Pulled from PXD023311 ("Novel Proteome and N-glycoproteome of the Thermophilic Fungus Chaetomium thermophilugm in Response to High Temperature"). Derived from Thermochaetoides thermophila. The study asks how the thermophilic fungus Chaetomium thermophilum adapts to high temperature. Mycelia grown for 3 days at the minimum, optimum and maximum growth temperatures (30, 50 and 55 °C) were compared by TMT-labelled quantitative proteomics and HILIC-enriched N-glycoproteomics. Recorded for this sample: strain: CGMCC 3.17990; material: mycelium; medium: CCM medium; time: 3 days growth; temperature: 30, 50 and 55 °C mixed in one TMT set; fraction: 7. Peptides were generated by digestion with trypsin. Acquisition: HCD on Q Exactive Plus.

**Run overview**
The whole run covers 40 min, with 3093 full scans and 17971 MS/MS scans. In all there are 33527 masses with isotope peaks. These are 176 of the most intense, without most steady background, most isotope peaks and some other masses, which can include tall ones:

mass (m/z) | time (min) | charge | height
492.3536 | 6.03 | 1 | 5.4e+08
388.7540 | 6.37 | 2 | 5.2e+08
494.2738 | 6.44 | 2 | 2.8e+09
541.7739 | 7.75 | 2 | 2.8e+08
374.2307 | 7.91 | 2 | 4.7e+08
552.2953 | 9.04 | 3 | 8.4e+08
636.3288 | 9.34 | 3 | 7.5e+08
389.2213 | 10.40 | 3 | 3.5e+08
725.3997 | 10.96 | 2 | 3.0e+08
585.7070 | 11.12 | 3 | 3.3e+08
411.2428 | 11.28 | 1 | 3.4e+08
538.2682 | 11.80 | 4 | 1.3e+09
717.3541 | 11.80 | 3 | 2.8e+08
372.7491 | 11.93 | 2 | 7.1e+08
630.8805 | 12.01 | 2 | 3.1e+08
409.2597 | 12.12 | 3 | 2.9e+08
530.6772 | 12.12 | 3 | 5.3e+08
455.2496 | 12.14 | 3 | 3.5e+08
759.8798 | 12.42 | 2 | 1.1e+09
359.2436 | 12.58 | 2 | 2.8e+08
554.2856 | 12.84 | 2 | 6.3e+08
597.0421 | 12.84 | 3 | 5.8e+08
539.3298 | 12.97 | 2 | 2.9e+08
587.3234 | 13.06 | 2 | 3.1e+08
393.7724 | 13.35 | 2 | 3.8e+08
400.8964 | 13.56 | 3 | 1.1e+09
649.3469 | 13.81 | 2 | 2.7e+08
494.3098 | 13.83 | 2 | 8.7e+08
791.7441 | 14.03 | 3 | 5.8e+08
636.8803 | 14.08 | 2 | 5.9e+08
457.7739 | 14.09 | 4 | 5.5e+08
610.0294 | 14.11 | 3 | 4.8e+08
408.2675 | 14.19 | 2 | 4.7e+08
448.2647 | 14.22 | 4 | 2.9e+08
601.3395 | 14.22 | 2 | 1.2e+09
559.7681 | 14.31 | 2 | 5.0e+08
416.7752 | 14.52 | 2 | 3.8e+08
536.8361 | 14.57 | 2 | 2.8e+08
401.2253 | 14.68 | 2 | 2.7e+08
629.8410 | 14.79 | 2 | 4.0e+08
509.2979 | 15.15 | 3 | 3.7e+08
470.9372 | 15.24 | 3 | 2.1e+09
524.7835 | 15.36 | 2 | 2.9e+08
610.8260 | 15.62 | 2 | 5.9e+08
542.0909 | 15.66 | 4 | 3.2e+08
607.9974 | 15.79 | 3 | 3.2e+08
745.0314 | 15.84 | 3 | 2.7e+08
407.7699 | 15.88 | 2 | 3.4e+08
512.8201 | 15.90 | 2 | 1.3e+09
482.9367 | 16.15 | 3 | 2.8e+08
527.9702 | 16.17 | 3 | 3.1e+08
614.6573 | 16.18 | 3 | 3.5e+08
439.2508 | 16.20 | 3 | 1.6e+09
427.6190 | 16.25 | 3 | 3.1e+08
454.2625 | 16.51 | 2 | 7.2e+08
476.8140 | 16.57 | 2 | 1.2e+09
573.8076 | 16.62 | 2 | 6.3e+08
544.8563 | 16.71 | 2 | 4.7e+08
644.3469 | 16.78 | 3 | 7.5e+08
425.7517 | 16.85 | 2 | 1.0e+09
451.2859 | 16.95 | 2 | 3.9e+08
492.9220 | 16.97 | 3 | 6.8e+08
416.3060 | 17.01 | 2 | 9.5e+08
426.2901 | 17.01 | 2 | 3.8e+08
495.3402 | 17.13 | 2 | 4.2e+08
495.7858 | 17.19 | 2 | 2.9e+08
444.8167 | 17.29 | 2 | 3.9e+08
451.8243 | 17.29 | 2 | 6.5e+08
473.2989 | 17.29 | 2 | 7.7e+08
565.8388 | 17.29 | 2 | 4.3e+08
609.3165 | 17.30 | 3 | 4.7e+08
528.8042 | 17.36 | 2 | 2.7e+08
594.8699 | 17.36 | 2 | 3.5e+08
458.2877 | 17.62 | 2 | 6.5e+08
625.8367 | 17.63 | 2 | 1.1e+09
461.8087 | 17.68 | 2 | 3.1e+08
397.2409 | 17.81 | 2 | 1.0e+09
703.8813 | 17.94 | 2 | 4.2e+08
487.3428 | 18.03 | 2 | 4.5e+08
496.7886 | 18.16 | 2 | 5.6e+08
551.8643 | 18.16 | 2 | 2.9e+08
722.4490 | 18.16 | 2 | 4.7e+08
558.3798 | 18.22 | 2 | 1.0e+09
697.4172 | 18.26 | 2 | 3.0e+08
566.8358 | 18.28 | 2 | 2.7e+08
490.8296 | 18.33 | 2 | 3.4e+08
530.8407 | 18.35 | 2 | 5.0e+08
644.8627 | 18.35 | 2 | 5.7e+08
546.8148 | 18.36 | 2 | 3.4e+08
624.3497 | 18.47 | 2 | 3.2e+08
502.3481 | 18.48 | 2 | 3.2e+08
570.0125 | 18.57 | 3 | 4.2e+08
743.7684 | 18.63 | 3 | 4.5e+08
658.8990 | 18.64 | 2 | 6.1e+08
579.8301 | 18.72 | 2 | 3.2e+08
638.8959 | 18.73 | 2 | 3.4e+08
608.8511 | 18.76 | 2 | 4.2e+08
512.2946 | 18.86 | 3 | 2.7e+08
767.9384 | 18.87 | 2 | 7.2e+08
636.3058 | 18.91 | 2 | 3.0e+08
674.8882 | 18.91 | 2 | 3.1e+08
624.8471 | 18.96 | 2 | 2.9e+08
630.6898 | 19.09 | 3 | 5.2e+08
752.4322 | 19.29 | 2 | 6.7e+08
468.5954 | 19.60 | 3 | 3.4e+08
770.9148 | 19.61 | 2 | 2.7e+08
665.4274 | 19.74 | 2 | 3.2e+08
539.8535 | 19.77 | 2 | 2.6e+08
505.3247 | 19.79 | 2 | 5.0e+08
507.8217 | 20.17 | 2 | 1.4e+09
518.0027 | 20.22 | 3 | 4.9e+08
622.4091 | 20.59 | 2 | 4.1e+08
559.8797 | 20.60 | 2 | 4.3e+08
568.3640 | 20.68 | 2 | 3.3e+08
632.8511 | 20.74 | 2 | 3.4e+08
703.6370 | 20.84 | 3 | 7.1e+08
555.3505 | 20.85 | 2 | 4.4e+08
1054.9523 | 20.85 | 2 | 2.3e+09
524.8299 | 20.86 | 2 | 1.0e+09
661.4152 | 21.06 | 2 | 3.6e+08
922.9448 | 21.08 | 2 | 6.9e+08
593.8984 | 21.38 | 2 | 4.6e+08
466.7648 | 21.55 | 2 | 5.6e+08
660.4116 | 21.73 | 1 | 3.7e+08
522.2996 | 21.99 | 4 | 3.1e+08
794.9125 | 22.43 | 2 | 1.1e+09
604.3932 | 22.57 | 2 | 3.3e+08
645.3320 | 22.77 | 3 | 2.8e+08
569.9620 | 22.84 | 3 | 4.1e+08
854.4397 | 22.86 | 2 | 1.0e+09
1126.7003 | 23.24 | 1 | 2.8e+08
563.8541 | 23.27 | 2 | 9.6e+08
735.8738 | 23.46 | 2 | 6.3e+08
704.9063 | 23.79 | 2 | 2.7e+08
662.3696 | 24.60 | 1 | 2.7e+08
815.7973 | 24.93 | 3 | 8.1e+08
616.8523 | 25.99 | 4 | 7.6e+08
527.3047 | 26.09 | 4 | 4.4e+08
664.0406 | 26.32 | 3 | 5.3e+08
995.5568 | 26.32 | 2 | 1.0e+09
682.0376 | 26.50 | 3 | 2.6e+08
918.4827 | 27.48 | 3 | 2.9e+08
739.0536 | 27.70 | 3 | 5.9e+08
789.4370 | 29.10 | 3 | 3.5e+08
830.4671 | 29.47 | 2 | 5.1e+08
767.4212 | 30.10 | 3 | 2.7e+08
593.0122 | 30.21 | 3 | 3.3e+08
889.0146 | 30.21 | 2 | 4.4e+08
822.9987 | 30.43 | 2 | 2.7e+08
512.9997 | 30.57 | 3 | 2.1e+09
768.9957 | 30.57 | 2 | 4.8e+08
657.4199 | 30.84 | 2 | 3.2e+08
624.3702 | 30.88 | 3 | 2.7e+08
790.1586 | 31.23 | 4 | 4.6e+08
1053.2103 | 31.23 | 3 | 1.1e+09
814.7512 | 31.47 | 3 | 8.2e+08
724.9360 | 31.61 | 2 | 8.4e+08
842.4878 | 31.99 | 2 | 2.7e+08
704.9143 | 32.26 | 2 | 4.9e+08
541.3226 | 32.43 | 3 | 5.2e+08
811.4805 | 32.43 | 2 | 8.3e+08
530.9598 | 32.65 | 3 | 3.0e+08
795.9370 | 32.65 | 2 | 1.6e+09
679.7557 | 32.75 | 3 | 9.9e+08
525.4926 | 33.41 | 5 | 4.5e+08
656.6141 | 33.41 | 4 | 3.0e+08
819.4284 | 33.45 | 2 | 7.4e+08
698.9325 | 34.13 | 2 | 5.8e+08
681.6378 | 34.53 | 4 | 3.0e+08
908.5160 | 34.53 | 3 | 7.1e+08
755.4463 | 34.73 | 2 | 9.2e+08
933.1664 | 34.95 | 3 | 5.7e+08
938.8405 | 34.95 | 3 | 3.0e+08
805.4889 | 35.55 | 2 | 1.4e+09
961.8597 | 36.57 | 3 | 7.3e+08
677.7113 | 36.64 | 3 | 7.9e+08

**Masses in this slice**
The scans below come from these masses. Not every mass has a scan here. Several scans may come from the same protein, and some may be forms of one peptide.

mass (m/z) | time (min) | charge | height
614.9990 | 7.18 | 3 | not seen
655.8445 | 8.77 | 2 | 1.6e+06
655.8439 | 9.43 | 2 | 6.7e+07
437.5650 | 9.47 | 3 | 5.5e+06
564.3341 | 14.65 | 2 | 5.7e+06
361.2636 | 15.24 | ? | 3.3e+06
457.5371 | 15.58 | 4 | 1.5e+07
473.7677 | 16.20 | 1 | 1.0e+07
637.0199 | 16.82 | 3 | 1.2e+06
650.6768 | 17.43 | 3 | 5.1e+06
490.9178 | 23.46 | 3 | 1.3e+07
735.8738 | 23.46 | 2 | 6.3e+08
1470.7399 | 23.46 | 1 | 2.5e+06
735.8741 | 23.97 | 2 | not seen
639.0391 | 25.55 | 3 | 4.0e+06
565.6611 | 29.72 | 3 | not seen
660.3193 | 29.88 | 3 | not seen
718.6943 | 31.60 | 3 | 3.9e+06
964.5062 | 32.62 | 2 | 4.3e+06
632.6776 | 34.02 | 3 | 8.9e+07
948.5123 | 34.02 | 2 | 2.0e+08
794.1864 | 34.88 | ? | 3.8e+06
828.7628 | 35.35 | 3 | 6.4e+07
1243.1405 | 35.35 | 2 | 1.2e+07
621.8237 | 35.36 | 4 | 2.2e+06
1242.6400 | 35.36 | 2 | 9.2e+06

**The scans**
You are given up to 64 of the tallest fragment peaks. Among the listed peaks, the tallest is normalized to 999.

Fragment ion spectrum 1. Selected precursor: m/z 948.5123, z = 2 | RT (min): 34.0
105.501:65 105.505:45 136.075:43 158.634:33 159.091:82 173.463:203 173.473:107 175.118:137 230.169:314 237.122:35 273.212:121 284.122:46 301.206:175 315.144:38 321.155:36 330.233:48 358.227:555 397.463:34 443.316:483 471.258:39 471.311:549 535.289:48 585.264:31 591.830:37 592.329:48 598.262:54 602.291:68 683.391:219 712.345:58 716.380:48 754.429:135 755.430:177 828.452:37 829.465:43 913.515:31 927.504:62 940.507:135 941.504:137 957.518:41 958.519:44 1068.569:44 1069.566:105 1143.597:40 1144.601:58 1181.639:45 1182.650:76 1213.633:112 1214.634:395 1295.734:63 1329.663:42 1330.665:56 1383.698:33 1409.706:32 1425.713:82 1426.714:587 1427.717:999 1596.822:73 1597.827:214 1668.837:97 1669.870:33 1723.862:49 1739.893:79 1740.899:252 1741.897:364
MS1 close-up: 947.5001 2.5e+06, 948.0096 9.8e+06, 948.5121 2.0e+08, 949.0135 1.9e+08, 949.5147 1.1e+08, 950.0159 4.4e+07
Fragment matches: y1 = 175.12, y4 = 602.29, y6 = 828.45, y9 = 1213.63, y11 = 1425.71, b1 = 301.21, b2 = 358.23, b3 = 471.31, b5 = 683.39, b6 = 754.43, b7 = 940.51, b8 = 1068.57, b9 = 1181.64, y2-NH3 = 321.16, y4-NH3 = 585.26, a1 = 273.21, a2 = 330.23, a3 = 443.32, internal-PDA = 284.12, internal-PDAWQ = 598.26, imm. Y = 136.08, imm. W = 159.09, intact tag = 230.17, b7 iso1 = 941.50
Putative IDs:
1) (tmt)-AGIPDAWQLIYTYR - 0.99

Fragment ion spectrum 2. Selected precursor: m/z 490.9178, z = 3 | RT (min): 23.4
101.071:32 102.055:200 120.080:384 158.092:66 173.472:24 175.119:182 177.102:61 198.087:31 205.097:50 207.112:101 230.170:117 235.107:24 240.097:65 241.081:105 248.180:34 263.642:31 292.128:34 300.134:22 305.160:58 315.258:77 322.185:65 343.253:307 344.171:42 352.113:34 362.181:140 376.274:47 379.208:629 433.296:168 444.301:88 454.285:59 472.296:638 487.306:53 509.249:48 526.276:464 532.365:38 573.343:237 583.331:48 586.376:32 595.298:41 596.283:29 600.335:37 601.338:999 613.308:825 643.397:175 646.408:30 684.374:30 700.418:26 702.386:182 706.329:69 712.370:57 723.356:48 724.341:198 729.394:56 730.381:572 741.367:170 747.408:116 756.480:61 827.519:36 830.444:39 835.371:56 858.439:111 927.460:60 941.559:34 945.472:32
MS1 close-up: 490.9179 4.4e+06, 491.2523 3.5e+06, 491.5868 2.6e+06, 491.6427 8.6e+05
Fragment matches: y1 = 175.12, y2 = 322.19, y3 = 379.21, y4 = 526.28, y4++ = 263.64, y5 = 613.31, y6 = 741.37, b1 = 343.25, b2 = 472.30, b3 = 601.34, b4 = 730.38, b5 = 858.44, b6 = 945.47, y1-NH3 = 158.09, y2-NH3 = 305.16, y3-NH3 = 362.18, y4-NH3 = 509.25, y5-H2O = 595.30, y5-NH3 = 596.28, y6-H2O = 723.36, y6-NH3 = 724.34, b2-H2O = 454.29, b3-H2O = 583.33, b4-H2O = 712.37, b6-H2O = 927.46, a1 = 315.26, a2 = 444.30, a3 = 573.34, a4 = 702.39, a5 = 830.44, internal-FG-CO = 177.10, internal-FG = 205.10, internal-SF-CO = 207.11, internal-SF = 235.11, internal-SFG = 292.13, imm. Q = 101.07, imm. E = 102.06, imm. F = 120.08, intact tag = 230.17
Putative IDs:
1) (tmt)-LEEEQSFGFR - 0.99
Probable co-eluting peptide: (tmt)-SGIVGLANVGK(tmt), charge 3, m/z 491.64; its peaks: y1 = 376.27, y2 = 433.30, b3 = 487.31, y3 = 532.37, b4 = 586.38, b5 = 643.40, y4 = 646.41, b6 = 756.48, b7 = 827.52, b8 = 941.56

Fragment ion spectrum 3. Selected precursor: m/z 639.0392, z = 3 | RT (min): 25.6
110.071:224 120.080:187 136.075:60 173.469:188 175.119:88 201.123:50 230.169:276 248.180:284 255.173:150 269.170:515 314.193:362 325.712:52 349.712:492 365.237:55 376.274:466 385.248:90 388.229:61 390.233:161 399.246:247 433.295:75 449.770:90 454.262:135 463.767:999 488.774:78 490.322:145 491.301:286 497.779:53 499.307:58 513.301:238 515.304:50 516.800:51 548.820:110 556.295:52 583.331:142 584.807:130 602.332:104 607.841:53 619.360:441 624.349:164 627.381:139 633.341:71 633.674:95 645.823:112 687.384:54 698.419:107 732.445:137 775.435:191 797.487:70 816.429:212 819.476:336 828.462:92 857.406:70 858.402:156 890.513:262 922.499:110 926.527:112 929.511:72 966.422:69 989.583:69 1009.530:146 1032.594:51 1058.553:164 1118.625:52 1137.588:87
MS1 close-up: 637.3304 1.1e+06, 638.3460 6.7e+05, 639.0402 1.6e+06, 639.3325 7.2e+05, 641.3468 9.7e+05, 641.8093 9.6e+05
Fragment matches: y1 = 376.27, y2 = 491.30, y3 = 619.36, y4 = 732.45, y5 = 819.48, y6 = 890.51, y7 = 989.58, y8 = 1118.63, b2 = 490.32, b3 = 627.38, b3++ = 314.19, b4 = 698.42, b4++ = 349.71, b5 = 797.49, b5++ = 399.25, b6 = 926.53, b6++ = 463.77, b7++ = 513.30, b8++ = 548.82, y3-NH3 = 602.33, b9-H2O++ = 583.33, internal-SL = 201.12, imm. H = 110.07, imm. F = 120.08, intact tag = 230.17
Putative IDs:
1) (tmt)-FIHAVEVASLQDK(tmt) - 0.99

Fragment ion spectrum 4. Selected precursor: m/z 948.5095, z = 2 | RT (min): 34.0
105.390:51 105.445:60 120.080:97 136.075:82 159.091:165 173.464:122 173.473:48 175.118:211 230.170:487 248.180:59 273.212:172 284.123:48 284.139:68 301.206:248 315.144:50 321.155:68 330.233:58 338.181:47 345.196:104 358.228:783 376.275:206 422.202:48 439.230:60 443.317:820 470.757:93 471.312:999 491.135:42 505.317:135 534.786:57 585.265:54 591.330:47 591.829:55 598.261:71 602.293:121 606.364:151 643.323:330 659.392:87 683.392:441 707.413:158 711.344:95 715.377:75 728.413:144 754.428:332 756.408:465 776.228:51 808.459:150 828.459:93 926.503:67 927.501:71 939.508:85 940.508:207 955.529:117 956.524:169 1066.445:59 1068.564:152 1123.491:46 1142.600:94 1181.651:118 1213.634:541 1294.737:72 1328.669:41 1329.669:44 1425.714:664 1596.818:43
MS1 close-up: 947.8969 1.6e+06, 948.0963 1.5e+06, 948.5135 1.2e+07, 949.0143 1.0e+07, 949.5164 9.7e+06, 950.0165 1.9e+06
The same precursor as scan 1 and at about the same time. The peaks in common include scan 1's b7, b8, b9, y1, y4, y6, y9 and y11.
Fragment matches: y1 = 175.12, y2 = 338.18, y3 = 439.23, y4 = 602.29, y5 = 715.38, y6 = 828.46, y7 = 956.52, y8 = 1142.60, y9 = 1213.63, y10 = 1328.67, y11 = 1425.71, b1 = 301.21, b2 = 358.23, b3 = 471.31, b5 = 683.39, b6 = 754.43, b7 = 940.51, b8 = 1068.56, b9 = 1181.65, b10 = 1294.74, y2-NH3 = 321.16, y3-NH3 = 422.20, y4-NH3 = 585.27, a1 = 273.21, a2 = 330.23, a3 = 443.32, precursor-H2O++ = 939.51, internal-PDA = 284.12, internal-WQ = 315.14, internal-PDAWQ = 598.26, internal-PDAWQL = 711.34, imm. Y = 136.08, imm. W = 159.09, intact tag = 230.17, y10 iso1 = 1329.67
Putative IDs:
1) (tmt)-AGIPDAWQLIYTYR - 0.99

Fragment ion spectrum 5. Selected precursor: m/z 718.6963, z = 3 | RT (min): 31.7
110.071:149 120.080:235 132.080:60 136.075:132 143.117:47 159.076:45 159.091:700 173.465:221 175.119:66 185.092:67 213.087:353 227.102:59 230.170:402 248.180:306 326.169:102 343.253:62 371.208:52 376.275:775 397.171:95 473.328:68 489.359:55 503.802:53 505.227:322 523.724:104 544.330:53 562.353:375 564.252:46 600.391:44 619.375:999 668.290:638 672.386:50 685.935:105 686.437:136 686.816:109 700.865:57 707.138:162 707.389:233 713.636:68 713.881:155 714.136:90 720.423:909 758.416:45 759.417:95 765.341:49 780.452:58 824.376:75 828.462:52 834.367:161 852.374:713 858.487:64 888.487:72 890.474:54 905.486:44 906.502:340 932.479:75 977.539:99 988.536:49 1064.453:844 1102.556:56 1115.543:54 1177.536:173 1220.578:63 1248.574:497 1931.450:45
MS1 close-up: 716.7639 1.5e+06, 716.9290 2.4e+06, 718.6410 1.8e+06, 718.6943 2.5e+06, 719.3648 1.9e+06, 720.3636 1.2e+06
Fragment matches: y1 = 376.28, y2 = 562.35, y3 = 619.38, y4 = 720.42, y5 = 906.50, y6 = 977.54, b2 = 505.23, b3 = 668.29, b4 = 765.34, b5 = 852.37, b7 = 1064.45, b8 = 1177.54, b9 = 1248.57, y5-H2O = 888.49, b5-H2O = 834.37, a5 = 824.38, a9 = 1220.58, internal-TG = 159.08, internal-PS = 185.09, internal-PD = 213.09, internal-PDL = 326.17, internal-LAW = 371.21, internal-PSPD = 397.17, imm. Y = 136.08, imm. W = 159.09, intact tag = 230.17
Putative IDs:
1) (tmt)-C(cam)DYPSPDLAWTGWK(tmt) - 0.99

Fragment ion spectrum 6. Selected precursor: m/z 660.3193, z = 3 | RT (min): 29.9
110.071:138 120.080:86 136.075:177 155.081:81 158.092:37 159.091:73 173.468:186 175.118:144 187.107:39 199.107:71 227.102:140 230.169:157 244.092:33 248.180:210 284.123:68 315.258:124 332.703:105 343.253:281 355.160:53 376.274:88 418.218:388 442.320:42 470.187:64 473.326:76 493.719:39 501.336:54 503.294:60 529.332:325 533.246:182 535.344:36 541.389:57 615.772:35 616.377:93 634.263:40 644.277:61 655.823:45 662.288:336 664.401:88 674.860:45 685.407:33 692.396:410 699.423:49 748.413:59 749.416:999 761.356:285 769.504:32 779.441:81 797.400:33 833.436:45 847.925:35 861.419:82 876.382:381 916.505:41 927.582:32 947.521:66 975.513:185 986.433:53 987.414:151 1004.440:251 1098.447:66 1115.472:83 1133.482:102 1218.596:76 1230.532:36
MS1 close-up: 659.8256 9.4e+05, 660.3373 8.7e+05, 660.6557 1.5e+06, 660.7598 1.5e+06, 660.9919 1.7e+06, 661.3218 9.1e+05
Fragment matches: y1 = 175.12, y3 = 418.22, y4 = 533.25, y5 = 662.29, y6 = 761.36, y7 = 876.38, y8 = 1004.44, y9 = 1133.48, y10 = 1230.53, y10++ = 615.77, y11++ = 644.28, b1 = 343.25, b2 = 529.33, b3 = 692.40, b4 = 749.42, b6 = 975.51, b8 = 1218.60, y1-NH3 = 158.09, y8-H2O = 986.43, y8-NH3 = 987.41, y8-H2O++ = 493.72, y9-H2O = 1115.47, a1 = 315.26, a2 = 501.34, a3 = 664.40, a6 = 947.52, internal-GP = 155.08, internal-PE-CO = 199.11, internal-PE = 227.10, internal-QD = 244.09, internal-GPE = 284.12, internal-PEQ = 355.16, internal-PEQD = 470.19, imm. Y = 136.08, imm. W = 159.09, intact tag = 230.17
Putative IDs:
1) (tmt)-IWYGPEQDVEDGWR - 0.99

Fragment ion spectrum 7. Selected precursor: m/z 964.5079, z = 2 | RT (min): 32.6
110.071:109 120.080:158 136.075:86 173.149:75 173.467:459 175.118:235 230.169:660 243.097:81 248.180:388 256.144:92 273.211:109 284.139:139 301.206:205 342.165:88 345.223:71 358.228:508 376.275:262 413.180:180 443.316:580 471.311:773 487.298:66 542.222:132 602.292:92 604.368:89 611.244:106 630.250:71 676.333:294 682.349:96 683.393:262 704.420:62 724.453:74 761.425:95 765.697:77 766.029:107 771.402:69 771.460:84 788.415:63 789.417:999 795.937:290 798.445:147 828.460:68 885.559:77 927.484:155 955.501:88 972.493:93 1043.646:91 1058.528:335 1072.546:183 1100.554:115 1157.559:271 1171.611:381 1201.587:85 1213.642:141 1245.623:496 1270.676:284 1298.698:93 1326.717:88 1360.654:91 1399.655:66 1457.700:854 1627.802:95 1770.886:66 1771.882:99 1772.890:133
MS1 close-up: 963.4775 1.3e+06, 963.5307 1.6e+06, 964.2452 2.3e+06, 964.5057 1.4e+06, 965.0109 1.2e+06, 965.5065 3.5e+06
Relative to scan 1, the neutral mass is about 31.99 Da heavier. The peaks in common include that scan's b1, b2, b3, b5, y1, y4 and y6. Shifted by that mass: that scan's b7 to 972.49, b8 to 1100.55, b9 to 1213.64, y9 to 1245.62, y11 to 1457.70.
Fragment matches: y1 = 175.12, y4 = 602.29, y6 = 828.46, y9 = 1245.62, y10 = 1360.65, y11 = 1457.70, y13 = 1627.80, b1 = 301.21, b2 = 358.23, b3 = 471.31, b5 = 683.39, b7 = 972.49, b8 = 1100.55, b9 = 1213.64, b10 = 1326.72, y8-NH3 = 1157.56, a1 = 273.21, a3 = 443.32, precursor-H2O++ = 955.50, internal-PDAW(diox)Q = 630.25, imm. Y = 136.08, intact tag = 230.17
Putative IDs:
1) (tmt)-AGIPDAW(diox)QLIYTYR - 0.90

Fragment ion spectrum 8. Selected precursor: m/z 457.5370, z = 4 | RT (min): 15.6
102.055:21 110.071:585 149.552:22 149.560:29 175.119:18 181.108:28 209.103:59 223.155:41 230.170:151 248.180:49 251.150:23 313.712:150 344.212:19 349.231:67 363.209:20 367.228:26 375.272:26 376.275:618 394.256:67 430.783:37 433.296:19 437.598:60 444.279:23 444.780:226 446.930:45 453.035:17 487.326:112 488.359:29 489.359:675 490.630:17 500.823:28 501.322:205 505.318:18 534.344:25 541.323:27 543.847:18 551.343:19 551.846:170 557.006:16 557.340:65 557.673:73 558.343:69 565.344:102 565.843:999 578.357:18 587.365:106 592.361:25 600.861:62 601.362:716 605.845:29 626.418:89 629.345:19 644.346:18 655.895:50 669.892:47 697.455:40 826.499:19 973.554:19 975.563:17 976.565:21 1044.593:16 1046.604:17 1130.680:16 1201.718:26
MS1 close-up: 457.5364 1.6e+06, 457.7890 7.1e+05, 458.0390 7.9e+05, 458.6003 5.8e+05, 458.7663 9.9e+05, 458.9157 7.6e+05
Fragment matches: y1 = 376.28, y2 = 489.36, y3 = 626.42, y3++ = 313.71, y4 = 697.46, y4++ = 349.23, y5 = 826.50, b3++ = 394.26, b4++ = 444.78, b5++ = 501.32, b6 = 1130.68, b6++ = 565.84, b7 = 1201.72, b7++ = 601.36, b8++ = 669.89, b8+++ = 446.93, b7-H2O++ = 592.36, precursor-H2O++++ = 453.04, internal-AH-CO = 181.11, internal-AH = 209.10, internal-HI-CO = 223.16, internal-HI = 251.15, imm. E = 102.06, imm. H = 110.07, intact tag = 230.17
Putative IDs:
1) (tmt)-AK(tmt)ETIEAHIK(tmt) - 0.99

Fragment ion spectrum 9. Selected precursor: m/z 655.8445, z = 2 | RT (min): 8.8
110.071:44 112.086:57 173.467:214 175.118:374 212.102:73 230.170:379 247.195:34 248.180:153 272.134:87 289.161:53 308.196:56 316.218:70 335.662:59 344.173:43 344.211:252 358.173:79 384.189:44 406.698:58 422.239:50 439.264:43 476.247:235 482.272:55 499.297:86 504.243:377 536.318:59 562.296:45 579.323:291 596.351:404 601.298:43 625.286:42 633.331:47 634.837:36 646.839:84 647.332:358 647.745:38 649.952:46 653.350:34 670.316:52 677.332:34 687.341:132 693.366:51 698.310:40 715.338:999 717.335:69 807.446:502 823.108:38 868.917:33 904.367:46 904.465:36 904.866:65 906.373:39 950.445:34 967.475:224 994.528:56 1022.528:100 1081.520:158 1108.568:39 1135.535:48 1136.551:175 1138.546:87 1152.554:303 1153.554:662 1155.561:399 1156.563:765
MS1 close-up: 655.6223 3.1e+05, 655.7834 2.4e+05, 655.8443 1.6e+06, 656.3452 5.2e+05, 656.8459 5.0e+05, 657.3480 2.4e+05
Fragment matches: y1 = 175.12, y2 = 289.16, y4 = 499.30, y5 = 596.35, y7 = 807.45, y8 = 967.48, b1 = 344.21, b2 = 504.24, b3 = 601.30, b4 = 715.34, b7 = 1022.53, y2-NH3 = 272.13, y4-NH3 = 482.27, y5-NH3 = 579.32, y6-NH3 = 693.37, y8-NH3 = 950.45, b4-NH3 = 698.31, a1 = 316.22, a2 = 476.25, a4 = 687.34, a7 = 994.53, precursor-H2O++ = 646.84, precursor-NH3++ = 647.33, internal-PN = 212.10, internal-PPI = 308.20, internal-NPPI = 422.24, internal-PNPPIN = 633.33, imm. R-NH3 = 112.09, intact tag = 230.17
Putative IDs:
1) (tmt)-NC(cam)PNPPINR - 0.99

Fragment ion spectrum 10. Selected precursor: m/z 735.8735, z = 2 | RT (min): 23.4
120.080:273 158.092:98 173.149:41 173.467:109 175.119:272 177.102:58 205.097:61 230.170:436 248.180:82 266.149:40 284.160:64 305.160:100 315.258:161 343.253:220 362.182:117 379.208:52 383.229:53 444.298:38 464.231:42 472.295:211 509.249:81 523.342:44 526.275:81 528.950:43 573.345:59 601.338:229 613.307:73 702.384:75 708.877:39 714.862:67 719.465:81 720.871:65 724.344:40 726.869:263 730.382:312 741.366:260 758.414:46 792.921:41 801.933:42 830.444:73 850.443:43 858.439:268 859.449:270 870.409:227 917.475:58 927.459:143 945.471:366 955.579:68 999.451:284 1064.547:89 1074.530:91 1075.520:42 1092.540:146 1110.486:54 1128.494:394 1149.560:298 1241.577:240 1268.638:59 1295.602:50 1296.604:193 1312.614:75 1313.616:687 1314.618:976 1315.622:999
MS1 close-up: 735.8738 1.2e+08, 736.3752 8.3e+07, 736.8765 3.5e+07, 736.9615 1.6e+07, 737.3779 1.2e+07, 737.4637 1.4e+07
The same neutral mass as scan 2, at another charge and at about the same time. Shared peaks include that scan's b4, b5, b6, y1, y3, y4, y5 and y6.
Fragment matches: y1 = 175.12, y3 = 379.21, y4 = 526.28, y5 = 613.31, y6 = 741.37, y7 = 870.41, y8 = 999.45, y9 = 1128.49, b1 = 343.25, b2 = 472.30, b3 = 601.34, b4 = 730.38, b5 = 858.44, b6 = 945.47, b7 = 1092.54, b8 = 1149.56, y1-NH3 = 158.09, y2-NH3 = 305.16, y3-NH3 = 362.18, y4-NH3 = 509.25, y6-NH3 = 724.34, y9-H2O = 1110.49, b6-H2O = 927.46, b7-H2O = 1074.53, b7-NH3 = 1075.52, a1 = 315.26, a2 = 444.30, a3 = 573.35, a4 = 702.38, a5 = 830.44, a6 = 917.48, a7 = 1064.55, precursor-H2O++ = 726.87, internal-FG-CO = 177.10, internal-FG = 205.10, imm. F = 120.08, intact tag = 230.17, b5 iso1 = 859.45
Putative IDs:
1) (tmt)-LEEEQSFGFR - 0.99

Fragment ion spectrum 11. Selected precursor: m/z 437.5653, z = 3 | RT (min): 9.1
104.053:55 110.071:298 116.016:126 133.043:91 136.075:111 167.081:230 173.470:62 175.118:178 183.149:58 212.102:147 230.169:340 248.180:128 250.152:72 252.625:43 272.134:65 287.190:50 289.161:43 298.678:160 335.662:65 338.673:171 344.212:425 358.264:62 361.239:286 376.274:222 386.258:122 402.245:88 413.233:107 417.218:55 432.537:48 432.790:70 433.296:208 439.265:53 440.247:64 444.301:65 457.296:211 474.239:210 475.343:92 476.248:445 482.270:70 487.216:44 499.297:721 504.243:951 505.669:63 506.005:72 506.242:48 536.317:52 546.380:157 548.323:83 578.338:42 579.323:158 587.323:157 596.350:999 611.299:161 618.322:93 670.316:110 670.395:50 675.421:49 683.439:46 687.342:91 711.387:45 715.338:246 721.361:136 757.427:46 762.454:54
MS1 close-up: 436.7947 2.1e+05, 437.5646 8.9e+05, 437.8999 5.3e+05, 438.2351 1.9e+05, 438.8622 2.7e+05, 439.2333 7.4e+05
The same neutral mass as scan 9, in a different charge state and at about the same time. Recurring here: that scan's b1, b2, b4, y1, y2, y4 and y5.
Fragment matches: y1 = 175.12, y2 = 289.16, y3 = 402.25, y4 = 499.30, y4++ = 250.15, y5 = 596.35, y5++ = 298.68, b1 = 344.21, b2 = 504.24, b4 = 715.34, y2-NH3 = 272.13, y4-NH3 = 482.27, y5-NH3 = 579.32, b2-NH3 = 487.22, a2 = 476.25, a4 = 687.34, internal-PN = 212.10, imm. C(cam) = 133.04, intact tag = 230.17
Putative IDs:
1) (tmt)-NC(cam)PNPPINR - 0.99

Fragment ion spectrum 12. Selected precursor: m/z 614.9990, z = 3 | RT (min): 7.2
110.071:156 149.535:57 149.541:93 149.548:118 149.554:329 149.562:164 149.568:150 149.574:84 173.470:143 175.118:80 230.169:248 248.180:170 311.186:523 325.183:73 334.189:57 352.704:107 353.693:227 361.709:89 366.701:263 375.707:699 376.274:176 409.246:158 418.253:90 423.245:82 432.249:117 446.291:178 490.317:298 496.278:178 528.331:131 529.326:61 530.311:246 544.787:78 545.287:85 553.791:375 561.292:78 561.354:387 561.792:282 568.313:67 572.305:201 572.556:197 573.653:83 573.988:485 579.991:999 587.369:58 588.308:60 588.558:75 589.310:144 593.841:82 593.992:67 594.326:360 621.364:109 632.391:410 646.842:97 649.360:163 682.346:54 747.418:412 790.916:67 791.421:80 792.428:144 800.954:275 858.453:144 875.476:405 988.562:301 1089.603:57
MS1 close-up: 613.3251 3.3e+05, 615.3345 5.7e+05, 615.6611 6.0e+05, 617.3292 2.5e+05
Fragment matches: nothing assigned
Putative IDs: no peptide assigned

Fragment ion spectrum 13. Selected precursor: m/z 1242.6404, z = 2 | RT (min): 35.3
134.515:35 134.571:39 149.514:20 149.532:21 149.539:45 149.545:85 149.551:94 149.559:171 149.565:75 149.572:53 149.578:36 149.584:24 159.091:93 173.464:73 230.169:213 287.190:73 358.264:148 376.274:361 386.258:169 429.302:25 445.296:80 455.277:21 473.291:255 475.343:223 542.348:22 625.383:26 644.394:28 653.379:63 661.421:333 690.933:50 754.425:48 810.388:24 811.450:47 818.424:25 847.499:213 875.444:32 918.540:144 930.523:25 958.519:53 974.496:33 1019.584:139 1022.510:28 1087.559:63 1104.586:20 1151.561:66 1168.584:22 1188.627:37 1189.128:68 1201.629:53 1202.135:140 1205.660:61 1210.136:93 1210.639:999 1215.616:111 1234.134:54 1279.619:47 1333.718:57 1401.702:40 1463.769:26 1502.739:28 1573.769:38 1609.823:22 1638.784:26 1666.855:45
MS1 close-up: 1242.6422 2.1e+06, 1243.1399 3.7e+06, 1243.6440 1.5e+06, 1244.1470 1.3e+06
Fragment matches: y1 = 376.27, y2 = 475.34, y3 = 661.42, y4 = 847.50, y5 = 918.54, y6 = 1019.58, y7 = 1205.66, y8 = 1333.72, y10 = 1609.82, y11 = 1666.86, b1 = 287.19, b2 = 386.26, b3 = 473.29, b6 = 818.42, b7 = 875.44, b8 = 1022.51, b9 = 1151.56, b10 = 1279.62, y3-NH3 = 644.39, y7-NH3 = 1188.63, b3-H2O = 455.28, b5-CH4SO = 653.38, b6-CH4SO = 754.43, b7-CH4SO = 811.45, b8-CH4SO = 958.52, b9-CH4SO = 1087.56, b10-CH4SO = 1215.62, b11-CH4SO = 1401.70, b12-CH4SO = 1502.74, b13-CH4SO = 1573.77, a2 = 358.26, a3 = 445.30, precursor-CH4SO++ = 1210.64, precursor-NH3++ = 1234.13, imm. W = 159.09, intact tag = 230.17
Putative IDs:
1) (tmt)-GVSPM(ox)TGFEQWTAWWVK(tmt) - 0.98

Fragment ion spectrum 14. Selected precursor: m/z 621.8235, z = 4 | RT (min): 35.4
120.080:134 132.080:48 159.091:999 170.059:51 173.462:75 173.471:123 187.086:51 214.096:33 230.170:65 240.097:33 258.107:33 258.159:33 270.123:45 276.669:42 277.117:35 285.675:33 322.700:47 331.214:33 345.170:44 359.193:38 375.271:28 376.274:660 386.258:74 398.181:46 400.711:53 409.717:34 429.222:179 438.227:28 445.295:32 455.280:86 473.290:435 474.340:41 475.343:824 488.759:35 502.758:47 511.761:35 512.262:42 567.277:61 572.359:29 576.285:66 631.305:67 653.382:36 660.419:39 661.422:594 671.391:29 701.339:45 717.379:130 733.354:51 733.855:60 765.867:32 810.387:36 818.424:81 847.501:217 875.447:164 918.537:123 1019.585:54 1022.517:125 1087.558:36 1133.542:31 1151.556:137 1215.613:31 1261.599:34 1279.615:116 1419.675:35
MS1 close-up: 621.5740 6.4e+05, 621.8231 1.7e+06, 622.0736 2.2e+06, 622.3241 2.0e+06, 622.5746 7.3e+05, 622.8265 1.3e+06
Same neutral mass as scan 13, in a different charge state and at about the same time. Recurring here: that scan's b9, b10, y1, y2, y3, y4, y5 and y6.
Fragment matches: y1 = 376.27, y2 = 475.34, y3 = 661.42, y3++ = 331.21, y4 = 847.50, y5 = 918.54, y6 = 1019.59, b2 = 386.26, b3 = 473.29, b5 = 717.38, b6 = 818.42, b7 = 875.45, b8 = 1022.52, b9 = 1151.56, b10 = 1279.62, y3-NH3++ = 322.70, b3-H2O = 455.28, b5-CH4SO = 653.38, b9-CH4SO = 1087.56, b9-H2O = 1133.54, b10-CH4SO = 1215.61, b10-H2O = 1261.60, a3 = 445.30, internal-EQ-H2O = 240.10, internal-EQ = 258.11, internal-FE = 277.12, imm. F = 120.08, imm. W = 159.09, intact tag = 230.17
Putative IDs:
1) (tmt)-GVSPM(ox)TGFEQWTAWWVK(tmt) - 0.99

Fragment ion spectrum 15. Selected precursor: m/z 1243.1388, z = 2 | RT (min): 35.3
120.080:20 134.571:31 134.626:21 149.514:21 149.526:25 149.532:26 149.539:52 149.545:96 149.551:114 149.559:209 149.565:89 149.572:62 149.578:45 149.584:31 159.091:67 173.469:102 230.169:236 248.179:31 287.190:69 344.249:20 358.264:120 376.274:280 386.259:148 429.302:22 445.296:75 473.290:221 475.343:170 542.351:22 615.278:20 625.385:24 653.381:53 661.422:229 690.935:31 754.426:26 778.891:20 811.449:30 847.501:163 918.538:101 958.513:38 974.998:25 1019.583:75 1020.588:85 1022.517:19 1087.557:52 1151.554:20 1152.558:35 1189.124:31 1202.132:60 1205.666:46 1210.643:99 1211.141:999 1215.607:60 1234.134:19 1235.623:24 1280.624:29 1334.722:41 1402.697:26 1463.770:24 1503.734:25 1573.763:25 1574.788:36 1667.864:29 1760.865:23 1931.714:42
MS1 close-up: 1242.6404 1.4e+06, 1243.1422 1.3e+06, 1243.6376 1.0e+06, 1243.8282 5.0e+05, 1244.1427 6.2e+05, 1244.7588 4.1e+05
Fragment matches: y1 = 376.27, y2 = 475.34, y3 = 661.42, y4 = 847.50, y5 = 918.54, y6 = 1019.58, y7 = 1205.67, b1 = 287.19, b2 = 386.26, b3 = 473.29, b8 = 1022.52, b9 = 1151.55, b5-CH4SO = 653.38, b6-CH4SO = 754.43, b7-CH4SO = 811.45, b8-CH4SO = 958.51, b9-CH4SO = 1087.56, a2 = 358.26, a3 = 445.30, precursor-CH4SO++ = 1210.64, precursor-NH3++ = 1234.13, imm. F = 120.08, imm. W = 159.09, intact tag = 230.17, y6 iso1 = 1020.59, b9 iso1 = 1152.56, precursor-CH4SO++ iso1 = 1211.14
Putative IDs:
1) (tmt)-GVSPM(ox)TGFEQWTAWWVK(tmt) with an M+1 precursor - 0.50
2) (tmt)-GVSPM(ox)TGFEQ(deam)WTAWWVK(tmt) - 0.45
The extra dalton could be deamidation or an isotope peak.

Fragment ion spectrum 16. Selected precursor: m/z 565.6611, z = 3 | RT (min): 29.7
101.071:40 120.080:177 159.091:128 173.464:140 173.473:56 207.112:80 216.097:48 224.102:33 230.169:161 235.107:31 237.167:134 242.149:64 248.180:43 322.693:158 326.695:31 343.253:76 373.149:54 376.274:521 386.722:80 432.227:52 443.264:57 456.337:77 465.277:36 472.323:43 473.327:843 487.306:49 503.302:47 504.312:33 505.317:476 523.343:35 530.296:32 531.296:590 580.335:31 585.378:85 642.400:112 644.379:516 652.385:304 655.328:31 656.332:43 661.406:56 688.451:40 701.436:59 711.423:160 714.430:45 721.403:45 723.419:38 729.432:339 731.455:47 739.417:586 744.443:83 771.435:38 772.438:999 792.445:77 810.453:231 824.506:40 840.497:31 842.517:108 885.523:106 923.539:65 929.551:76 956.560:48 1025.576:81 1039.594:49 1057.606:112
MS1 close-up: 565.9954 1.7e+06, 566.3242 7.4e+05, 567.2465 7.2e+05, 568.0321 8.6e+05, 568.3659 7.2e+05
Fragment matches: y1 = 376.27, y2 = 505.32, y3 = 652.39, y3++ = 326.70, y4 = 739.42, y5 = 810.45, y6 = 923.54, b2 = 432.23, b3 = 531.30, b4 = 644.38, b5 = 772.44, b6 = 885.52, b7 = 956.56, y2-H2O = 487.31, y4-H2O = 721.40, y5-H2O = 792.45, b8-H2O = 1025.58, a3 = 503.30, a5 = 744.44, internal-SF-CO = 207.11, internal-SF = 235.11, internal-LQ = 242.15, imm. Q = 101.07, imm. F = 120.08, intact tag = 230.17
Putative IDs:
1) (tmt)-DSVLQLASFEK(tmt) - 0.99

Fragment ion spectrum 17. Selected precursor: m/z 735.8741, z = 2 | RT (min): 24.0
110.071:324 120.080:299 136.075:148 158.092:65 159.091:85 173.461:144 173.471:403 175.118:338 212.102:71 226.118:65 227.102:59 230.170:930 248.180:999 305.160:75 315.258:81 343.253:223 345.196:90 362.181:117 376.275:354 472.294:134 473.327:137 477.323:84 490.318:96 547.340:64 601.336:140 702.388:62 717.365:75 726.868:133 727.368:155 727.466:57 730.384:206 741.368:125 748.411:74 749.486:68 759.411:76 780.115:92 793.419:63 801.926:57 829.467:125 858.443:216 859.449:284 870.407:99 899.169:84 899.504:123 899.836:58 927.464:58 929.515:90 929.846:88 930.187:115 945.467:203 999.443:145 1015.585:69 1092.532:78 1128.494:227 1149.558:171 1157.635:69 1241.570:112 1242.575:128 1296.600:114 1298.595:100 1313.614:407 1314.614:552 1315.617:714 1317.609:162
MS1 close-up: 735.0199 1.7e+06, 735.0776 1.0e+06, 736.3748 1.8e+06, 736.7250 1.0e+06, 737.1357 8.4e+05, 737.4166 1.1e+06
Same precursor as scan 10. Shared peaks include scan 10's b6, b7, b8, y1, y6, y7, y8 and y9.
Fragment matches: y1 = 175.12, y6 = 741.37, y7 = 870.41, y8 = 999.44, y9 = 1128.49, b1 = 343.25, b2 = 472.29, b3 = 601.34, b4 = 730.38, b5 = 858.44, b6 = 945.47, b7 = 1092.53, b8 = 1149.56, y1-NH3 = 158.09, y2-NH3 = 305.16, y3-NH3 = 362.18, b6-H2O = 927.46, a1 = 315.26, a4 = 702.39, precursor-H2O++ = 726.87, precursor-NH3++ = 727.37, imm. F = 120.08, intact tag = 230.17
Putative IDs:
1) (tmt)-LEEEQSFGFR - 0.99

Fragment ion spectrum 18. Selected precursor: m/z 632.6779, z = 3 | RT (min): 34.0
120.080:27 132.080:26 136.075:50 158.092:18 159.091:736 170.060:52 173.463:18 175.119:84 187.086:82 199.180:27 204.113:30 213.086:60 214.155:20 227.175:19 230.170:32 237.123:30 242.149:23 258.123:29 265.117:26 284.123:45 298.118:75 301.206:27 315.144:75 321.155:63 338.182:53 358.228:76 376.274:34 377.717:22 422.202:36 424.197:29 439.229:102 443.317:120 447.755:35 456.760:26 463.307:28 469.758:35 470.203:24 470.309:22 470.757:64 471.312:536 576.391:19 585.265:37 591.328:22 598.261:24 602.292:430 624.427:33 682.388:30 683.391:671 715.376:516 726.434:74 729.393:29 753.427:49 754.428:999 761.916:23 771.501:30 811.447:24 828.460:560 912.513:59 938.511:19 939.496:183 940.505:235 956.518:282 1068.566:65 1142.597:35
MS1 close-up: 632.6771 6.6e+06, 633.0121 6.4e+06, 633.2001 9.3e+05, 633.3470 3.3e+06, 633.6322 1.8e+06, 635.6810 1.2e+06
The same neutral mass as scan 1, at another charge and at about the same time. The peaks in common include that scan's b3, b5, b6, b7, b8, y1, y4 and y6.
Fragment matches: y1 = 175.12, y2 = 338.18, y3 = 439.23, y4 = 602.29, y5 = 715.38, y6 = 828.46, y7 = 956.52, y8 = 1142.60, b1 = 301.21, b2 = 358.23, b3 = 471.31, b5 = 683.39, b6 = 754.43, b7 = 940.51, b8 = 1068.57, y1-NH3 = 158.09, y2-NH3 = 321.16, y3-NH3 = 422.20, y4-NH3 = 585.27, y7-H2O = 938.51, y7-NH3 = 939.50, y7-H2O++ = 469.76, a3 = 443.32, a6 = 726.43, a7 = 912.51, internal-LI-CO = 199.18, internal-PD = 213.09, internal-QL-CO = 214.16, internal-LI = 227.18, internal-YT-CO = 237.12, internal-QL = 242.15, internal-AW = 258.12, internal-YT = 265.12, internal-PDA = 284.12, internal-WQ = 315.14, internal-PDAW = 470.20, internal-PDAWQ = 598.26, imm. Y = 136.08, imm. W = 159.09, intact tag = 230.17
Putative IDs:
1) (tmt)-AGIPDAWQLIYTYR - 0.99

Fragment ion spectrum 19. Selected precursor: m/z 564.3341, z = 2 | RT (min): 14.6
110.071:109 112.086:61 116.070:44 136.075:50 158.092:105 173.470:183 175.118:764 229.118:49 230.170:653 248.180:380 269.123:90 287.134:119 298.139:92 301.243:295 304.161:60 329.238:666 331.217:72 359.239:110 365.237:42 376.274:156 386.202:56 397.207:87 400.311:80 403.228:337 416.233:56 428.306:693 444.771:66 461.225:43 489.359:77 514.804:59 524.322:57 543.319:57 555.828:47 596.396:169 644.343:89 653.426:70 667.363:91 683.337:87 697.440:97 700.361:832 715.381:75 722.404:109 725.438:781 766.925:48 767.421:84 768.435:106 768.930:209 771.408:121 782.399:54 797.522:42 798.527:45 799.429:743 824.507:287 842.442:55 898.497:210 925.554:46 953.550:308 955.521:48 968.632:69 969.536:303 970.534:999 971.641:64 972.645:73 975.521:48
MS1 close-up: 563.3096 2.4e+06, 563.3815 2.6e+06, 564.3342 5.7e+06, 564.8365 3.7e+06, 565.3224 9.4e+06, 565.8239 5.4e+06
Fragment matches: y1 = 175.12, y2 = 304.16, y3 = 403.23, y6 = 700.36, y7 = 799.43, b1 = 329.24, b2 = 428.31, b4 = 596.40, b5 = 725.44, b6 = 824.51, b7 = 953.55, y1-NH3 = 158.09, y2-NH3 = 287.13, y3-NH3 = 386.20, y6-NH3 = 683.34, y7-NH3 = 782.40, a1 = 301.24, a2 = 400.31, a5 = 697.44, a7 = 925.55, internal-EV = 229.12, internal-PAE = 298.14, internal-VPAE = 397.21, imm. R-NH3 = 112.09, intact tag = 230.17
Putative IDs:
1) (tmt)-VVPAEVER - 0.99
Probable co-eluting peptide: (tmt)-TPVEDAIR, charge 2, m/z 565.32; its peaks: y3 = 359.24, b5 = 771.41, b6 = 842.44, b7 = 955.52

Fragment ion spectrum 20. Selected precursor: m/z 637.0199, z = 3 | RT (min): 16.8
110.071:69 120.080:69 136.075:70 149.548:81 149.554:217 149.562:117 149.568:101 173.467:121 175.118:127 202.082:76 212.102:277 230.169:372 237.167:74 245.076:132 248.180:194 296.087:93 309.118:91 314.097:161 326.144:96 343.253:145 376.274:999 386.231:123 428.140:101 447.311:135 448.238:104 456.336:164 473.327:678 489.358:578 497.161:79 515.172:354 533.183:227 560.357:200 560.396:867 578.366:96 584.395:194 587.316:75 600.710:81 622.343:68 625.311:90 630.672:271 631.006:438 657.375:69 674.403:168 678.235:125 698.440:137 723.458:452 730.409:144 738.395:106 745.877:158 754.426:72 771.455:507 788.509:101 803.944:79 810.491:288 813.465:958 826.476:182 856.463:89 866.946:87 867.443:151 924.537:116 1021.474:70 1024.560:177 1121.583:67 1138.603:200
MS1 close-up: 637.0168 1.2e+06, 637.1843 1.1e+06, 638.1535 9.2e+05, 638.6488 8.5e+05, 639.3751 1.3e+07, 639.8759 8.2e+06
Fragment matches: y1 = 376.27, y2 = 473.33, y2++ = 237.17, y3 = 560.36, y4 = 674.40, y5 = 771.46, y5++ = 386.23, b1 = 343.25, b2 = 456.34, b3 = 584.40, b4 = 698.44, b5 = 813.47, b7 = 1024.56, b8 = 1138.60, y4-NH3 = 657.38, y5-NH3 = 754.43, b8-NH3 = 1121.58, internal-PNN = 326.14, intact tag = 230.17
Putative IDs:
1) (tmt)-LLQNDPNNPNSPK(tmt) - 0.99

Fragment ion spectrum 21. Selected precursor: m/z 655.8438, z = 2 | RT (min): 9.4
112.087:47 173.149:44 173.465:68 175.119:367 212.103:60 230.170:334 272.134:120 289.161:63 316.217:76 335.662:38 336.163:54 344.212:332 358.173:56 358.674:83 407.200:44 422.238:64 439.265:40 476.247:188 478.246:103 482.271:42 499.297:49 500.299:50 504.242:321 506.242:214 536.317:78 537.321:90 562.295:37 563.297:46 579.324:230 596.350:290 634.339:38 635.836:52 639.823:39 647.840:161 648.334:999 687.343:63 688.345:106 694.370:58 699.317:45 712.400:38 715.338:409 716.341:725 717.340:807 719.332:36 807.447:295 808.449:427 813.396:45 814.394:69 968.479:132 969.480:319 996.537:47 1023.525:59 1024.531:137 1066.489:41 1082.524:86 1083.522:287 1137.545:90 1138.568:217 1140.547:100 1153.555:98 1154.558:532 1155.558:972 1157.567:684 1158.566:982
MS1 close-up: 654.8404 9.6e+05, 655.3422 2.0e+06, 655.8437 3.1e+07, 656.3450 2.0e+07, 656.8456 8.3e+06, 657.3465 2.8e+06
Same neutral mass as scan 11, in a different charge state and at about the same time. Shared peaks include scan 11's b1, b2, b4, y1, y2, y4 and y5.
Fragment matches: y1 = 175.12, y2 = 289.16, y4 = 499.30, y5 = 596.35, y7 = 807.45, b1 = 344.21, b2 = 504.24, b4 = 715.34, y2-NH3 = 272.13, y4-NH3 = 482.27, y5-NH3 = 579.32, a1 = 316.22, a2 = 476.25, a4 = 687.34, internal-NPPI = 422.24, imm. R-NH3 = 112.09, intact tag = 230.17
Putative IDs:
1) (tmt)-NC(cam)PNPPINR - 0.99

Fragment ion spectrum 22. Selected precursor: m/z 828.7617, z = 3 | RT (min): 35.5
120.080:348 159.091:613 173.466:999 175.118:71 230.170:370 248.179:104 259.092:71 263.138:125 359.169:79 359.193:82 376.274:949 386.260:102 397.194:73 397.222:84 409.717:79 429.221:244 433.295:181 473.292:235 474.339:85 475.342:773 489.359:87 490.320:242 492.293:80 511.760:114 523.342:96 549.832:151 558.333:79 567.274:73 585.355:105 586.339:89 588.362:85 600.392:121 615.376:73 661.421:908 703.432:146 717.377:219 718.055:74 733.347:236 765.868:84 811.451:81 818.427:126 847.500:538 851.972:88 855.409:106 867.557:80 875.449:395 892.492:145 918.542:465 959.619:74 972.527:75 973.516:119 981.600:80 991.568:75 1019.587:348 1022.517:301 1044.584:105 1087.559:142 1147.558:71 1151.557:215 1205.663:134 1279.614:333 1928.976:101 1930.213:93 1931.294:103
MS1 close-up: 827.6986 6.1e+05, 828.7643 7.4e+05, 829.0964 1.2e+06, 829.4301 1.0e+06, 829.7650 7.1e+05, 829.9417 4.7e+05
The same neutral mass as scan 14, in a different charge state and at about the same time. Recurring here: that scan's b9, b10, y1, y2, y3, y4, y5 and y6.
Fragment matches: y1 = 376.27, y2 = 475.34, y3 = 661.42, y4 = 847.50, y5 = 918.54, y6 = 1019.59, y7 = 1205.66, b2 = 386.26, b3 = 473.29, b5 = 717.38, b6 = 818.43, b7 = 875.45, b8 = 1022.52, b9 = 1151.56, b10 = 1279.61, b7-CH4SO = 811.45, b9-CH4SO = 1087.56, internal-WTA = 359.17, imm. F = 120.08, imm. W = 159.09, intact tag = 230.17
Putative IDs:
1) (tmt)-GVSPM(ox)TGFEQWTAWWVK(tmt) - 0.99

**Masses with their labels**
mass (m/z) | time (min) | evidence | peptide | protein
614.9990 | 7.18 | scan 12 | not assigned | -
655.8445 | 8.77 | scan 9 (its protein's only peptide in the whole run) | (tmt)-NC(cam)PNPPINR | CCHC-type domain-containing protein (G0S9U5) (rests on one peptide)
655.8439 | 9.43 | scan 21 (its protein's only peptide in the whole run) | (tmt)-NC(cam)PNPPINR | CCHC-type domain-containing protein (G0S9U5) (rests on one peptide)
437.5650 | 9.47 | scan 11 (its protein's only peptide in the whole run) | (tmt)-NC(cam)PNPPINR | CCHC-type domain-containing protein (G0S9U5) (rests on one peptide)
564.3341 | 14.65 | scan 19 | (tmt)-VVPAEVER | TOG domain-containing protein (G0S5U1)
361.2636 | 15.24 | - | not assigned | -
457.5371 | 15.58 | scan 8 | (tmt)-AK(tmt)ETIEAHIK(tmt) | aldehyde dehydrogenase (NAD(+)) (G0S486)
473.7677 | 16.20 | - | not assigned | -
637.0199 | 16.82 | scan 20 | (tmt)-LLQNDPNNPNSPK(tmt) | TOG domain-containing protein (G0S5U1)
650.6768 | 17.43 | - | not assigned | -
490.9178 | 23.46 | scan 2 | (tmt)-LEEEQSFGFR | Uncharacterized protein (G0SEK2)
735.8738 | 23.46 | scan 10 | (tmt)-LEEEQSFGFR | Uncharacterized protein (G0SEK2)
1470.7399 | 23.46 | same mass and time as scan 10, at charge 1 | (tmt)-LEEEQSFGFR | Uncharacterized protein (G0SEK2)
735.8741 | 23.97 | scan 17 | (tmt)-LEEEQSFGFR | Uncharacterized protein (G0SEK2)
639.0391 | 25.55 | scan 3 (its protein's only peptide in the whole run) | (tmt)-FIHAVEVASLQDK(tmt) | Histone-lysine N-methyltransferase, H3 lysine-79 specific (G0S6M5) (rests on one peptide)
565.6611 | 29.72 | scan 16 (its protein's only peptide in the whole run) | (tmt)-DSVLQLASFEK(tmt) | DNA-directed RNA polymerase subunit (G0S9C1) (rests on one peptide)
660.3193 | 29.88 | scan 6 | (tmt)-IWYGPEQDVEDGWR | Uncharacterized protein (G0SEK2)
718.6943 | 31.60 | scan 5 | (tmt)-C(cam)DYPSPDLAWTGWK(tmt) | aldehyde dehydrogenase (NAD(+)) (G0S486)
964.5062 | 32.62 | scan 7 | (tmt)-AGIPDAW(diox)QLIYTYR | Uncharacterized protein (G0SEK2)
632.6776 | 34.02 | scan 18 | (tmt)-AGIPDAWQLIYTYR | Uncharacterized protein (G0SEK2)
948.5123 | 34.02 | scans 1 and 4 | (tmt)-AGIPDAWQLIYTYR | Uncharacterized protein (G0SEK2)
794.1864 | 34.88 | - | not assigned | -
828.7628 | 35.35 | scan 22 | (tmt)-GVSPM(ox)TGFEQWTAWWVK(tmt) | Uncharacterized protein (G0SEK2)
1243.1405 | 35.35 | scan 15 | (tmt)-GVSPM(ox)TGFEQWTAWWVK(tmt) with an M+1 precursor (uncertain) | Uncharacterized protein (G0SEK2)
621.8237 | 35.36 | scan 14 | (tmt)-GVSPM(ox)TGFEQWTAWWVK(tmt) | Uncharacterized protein (G0SEK2)
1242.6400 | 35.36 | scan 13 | (tmt)-GVSPM(ox)TGFEQWTAWWVK(tmt) | Uncharacterized protein (G0SEK2)

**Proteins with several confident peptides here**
- Scans 1, 2, 4, 6, 7, 10, 13, 14, 15, 17, 18 and 22: 4 peptides of Uncharacterized protein (CTHT_0064040, G0SEK2, Chaetomium thermophilum). These scans cover residues 111-134, 151-164 and 170-186 of its 223 residues.
- Scans 5 and 8: 2 peptides of aldehyde dehydrogenase (NAD(+)) (CTHT_0031090, G0S486, Chaetomium thermophilum). These scans cover residues 313-322 and 424-437 of its 466 residues.
- Scans 19 and 20: 2 peptides of TOG domain-containing protein (CTHT_0033610, G0S5U1, Chaetomium thermophilum). These scans cover residues 124-131 and 506-518 of its 976 residues.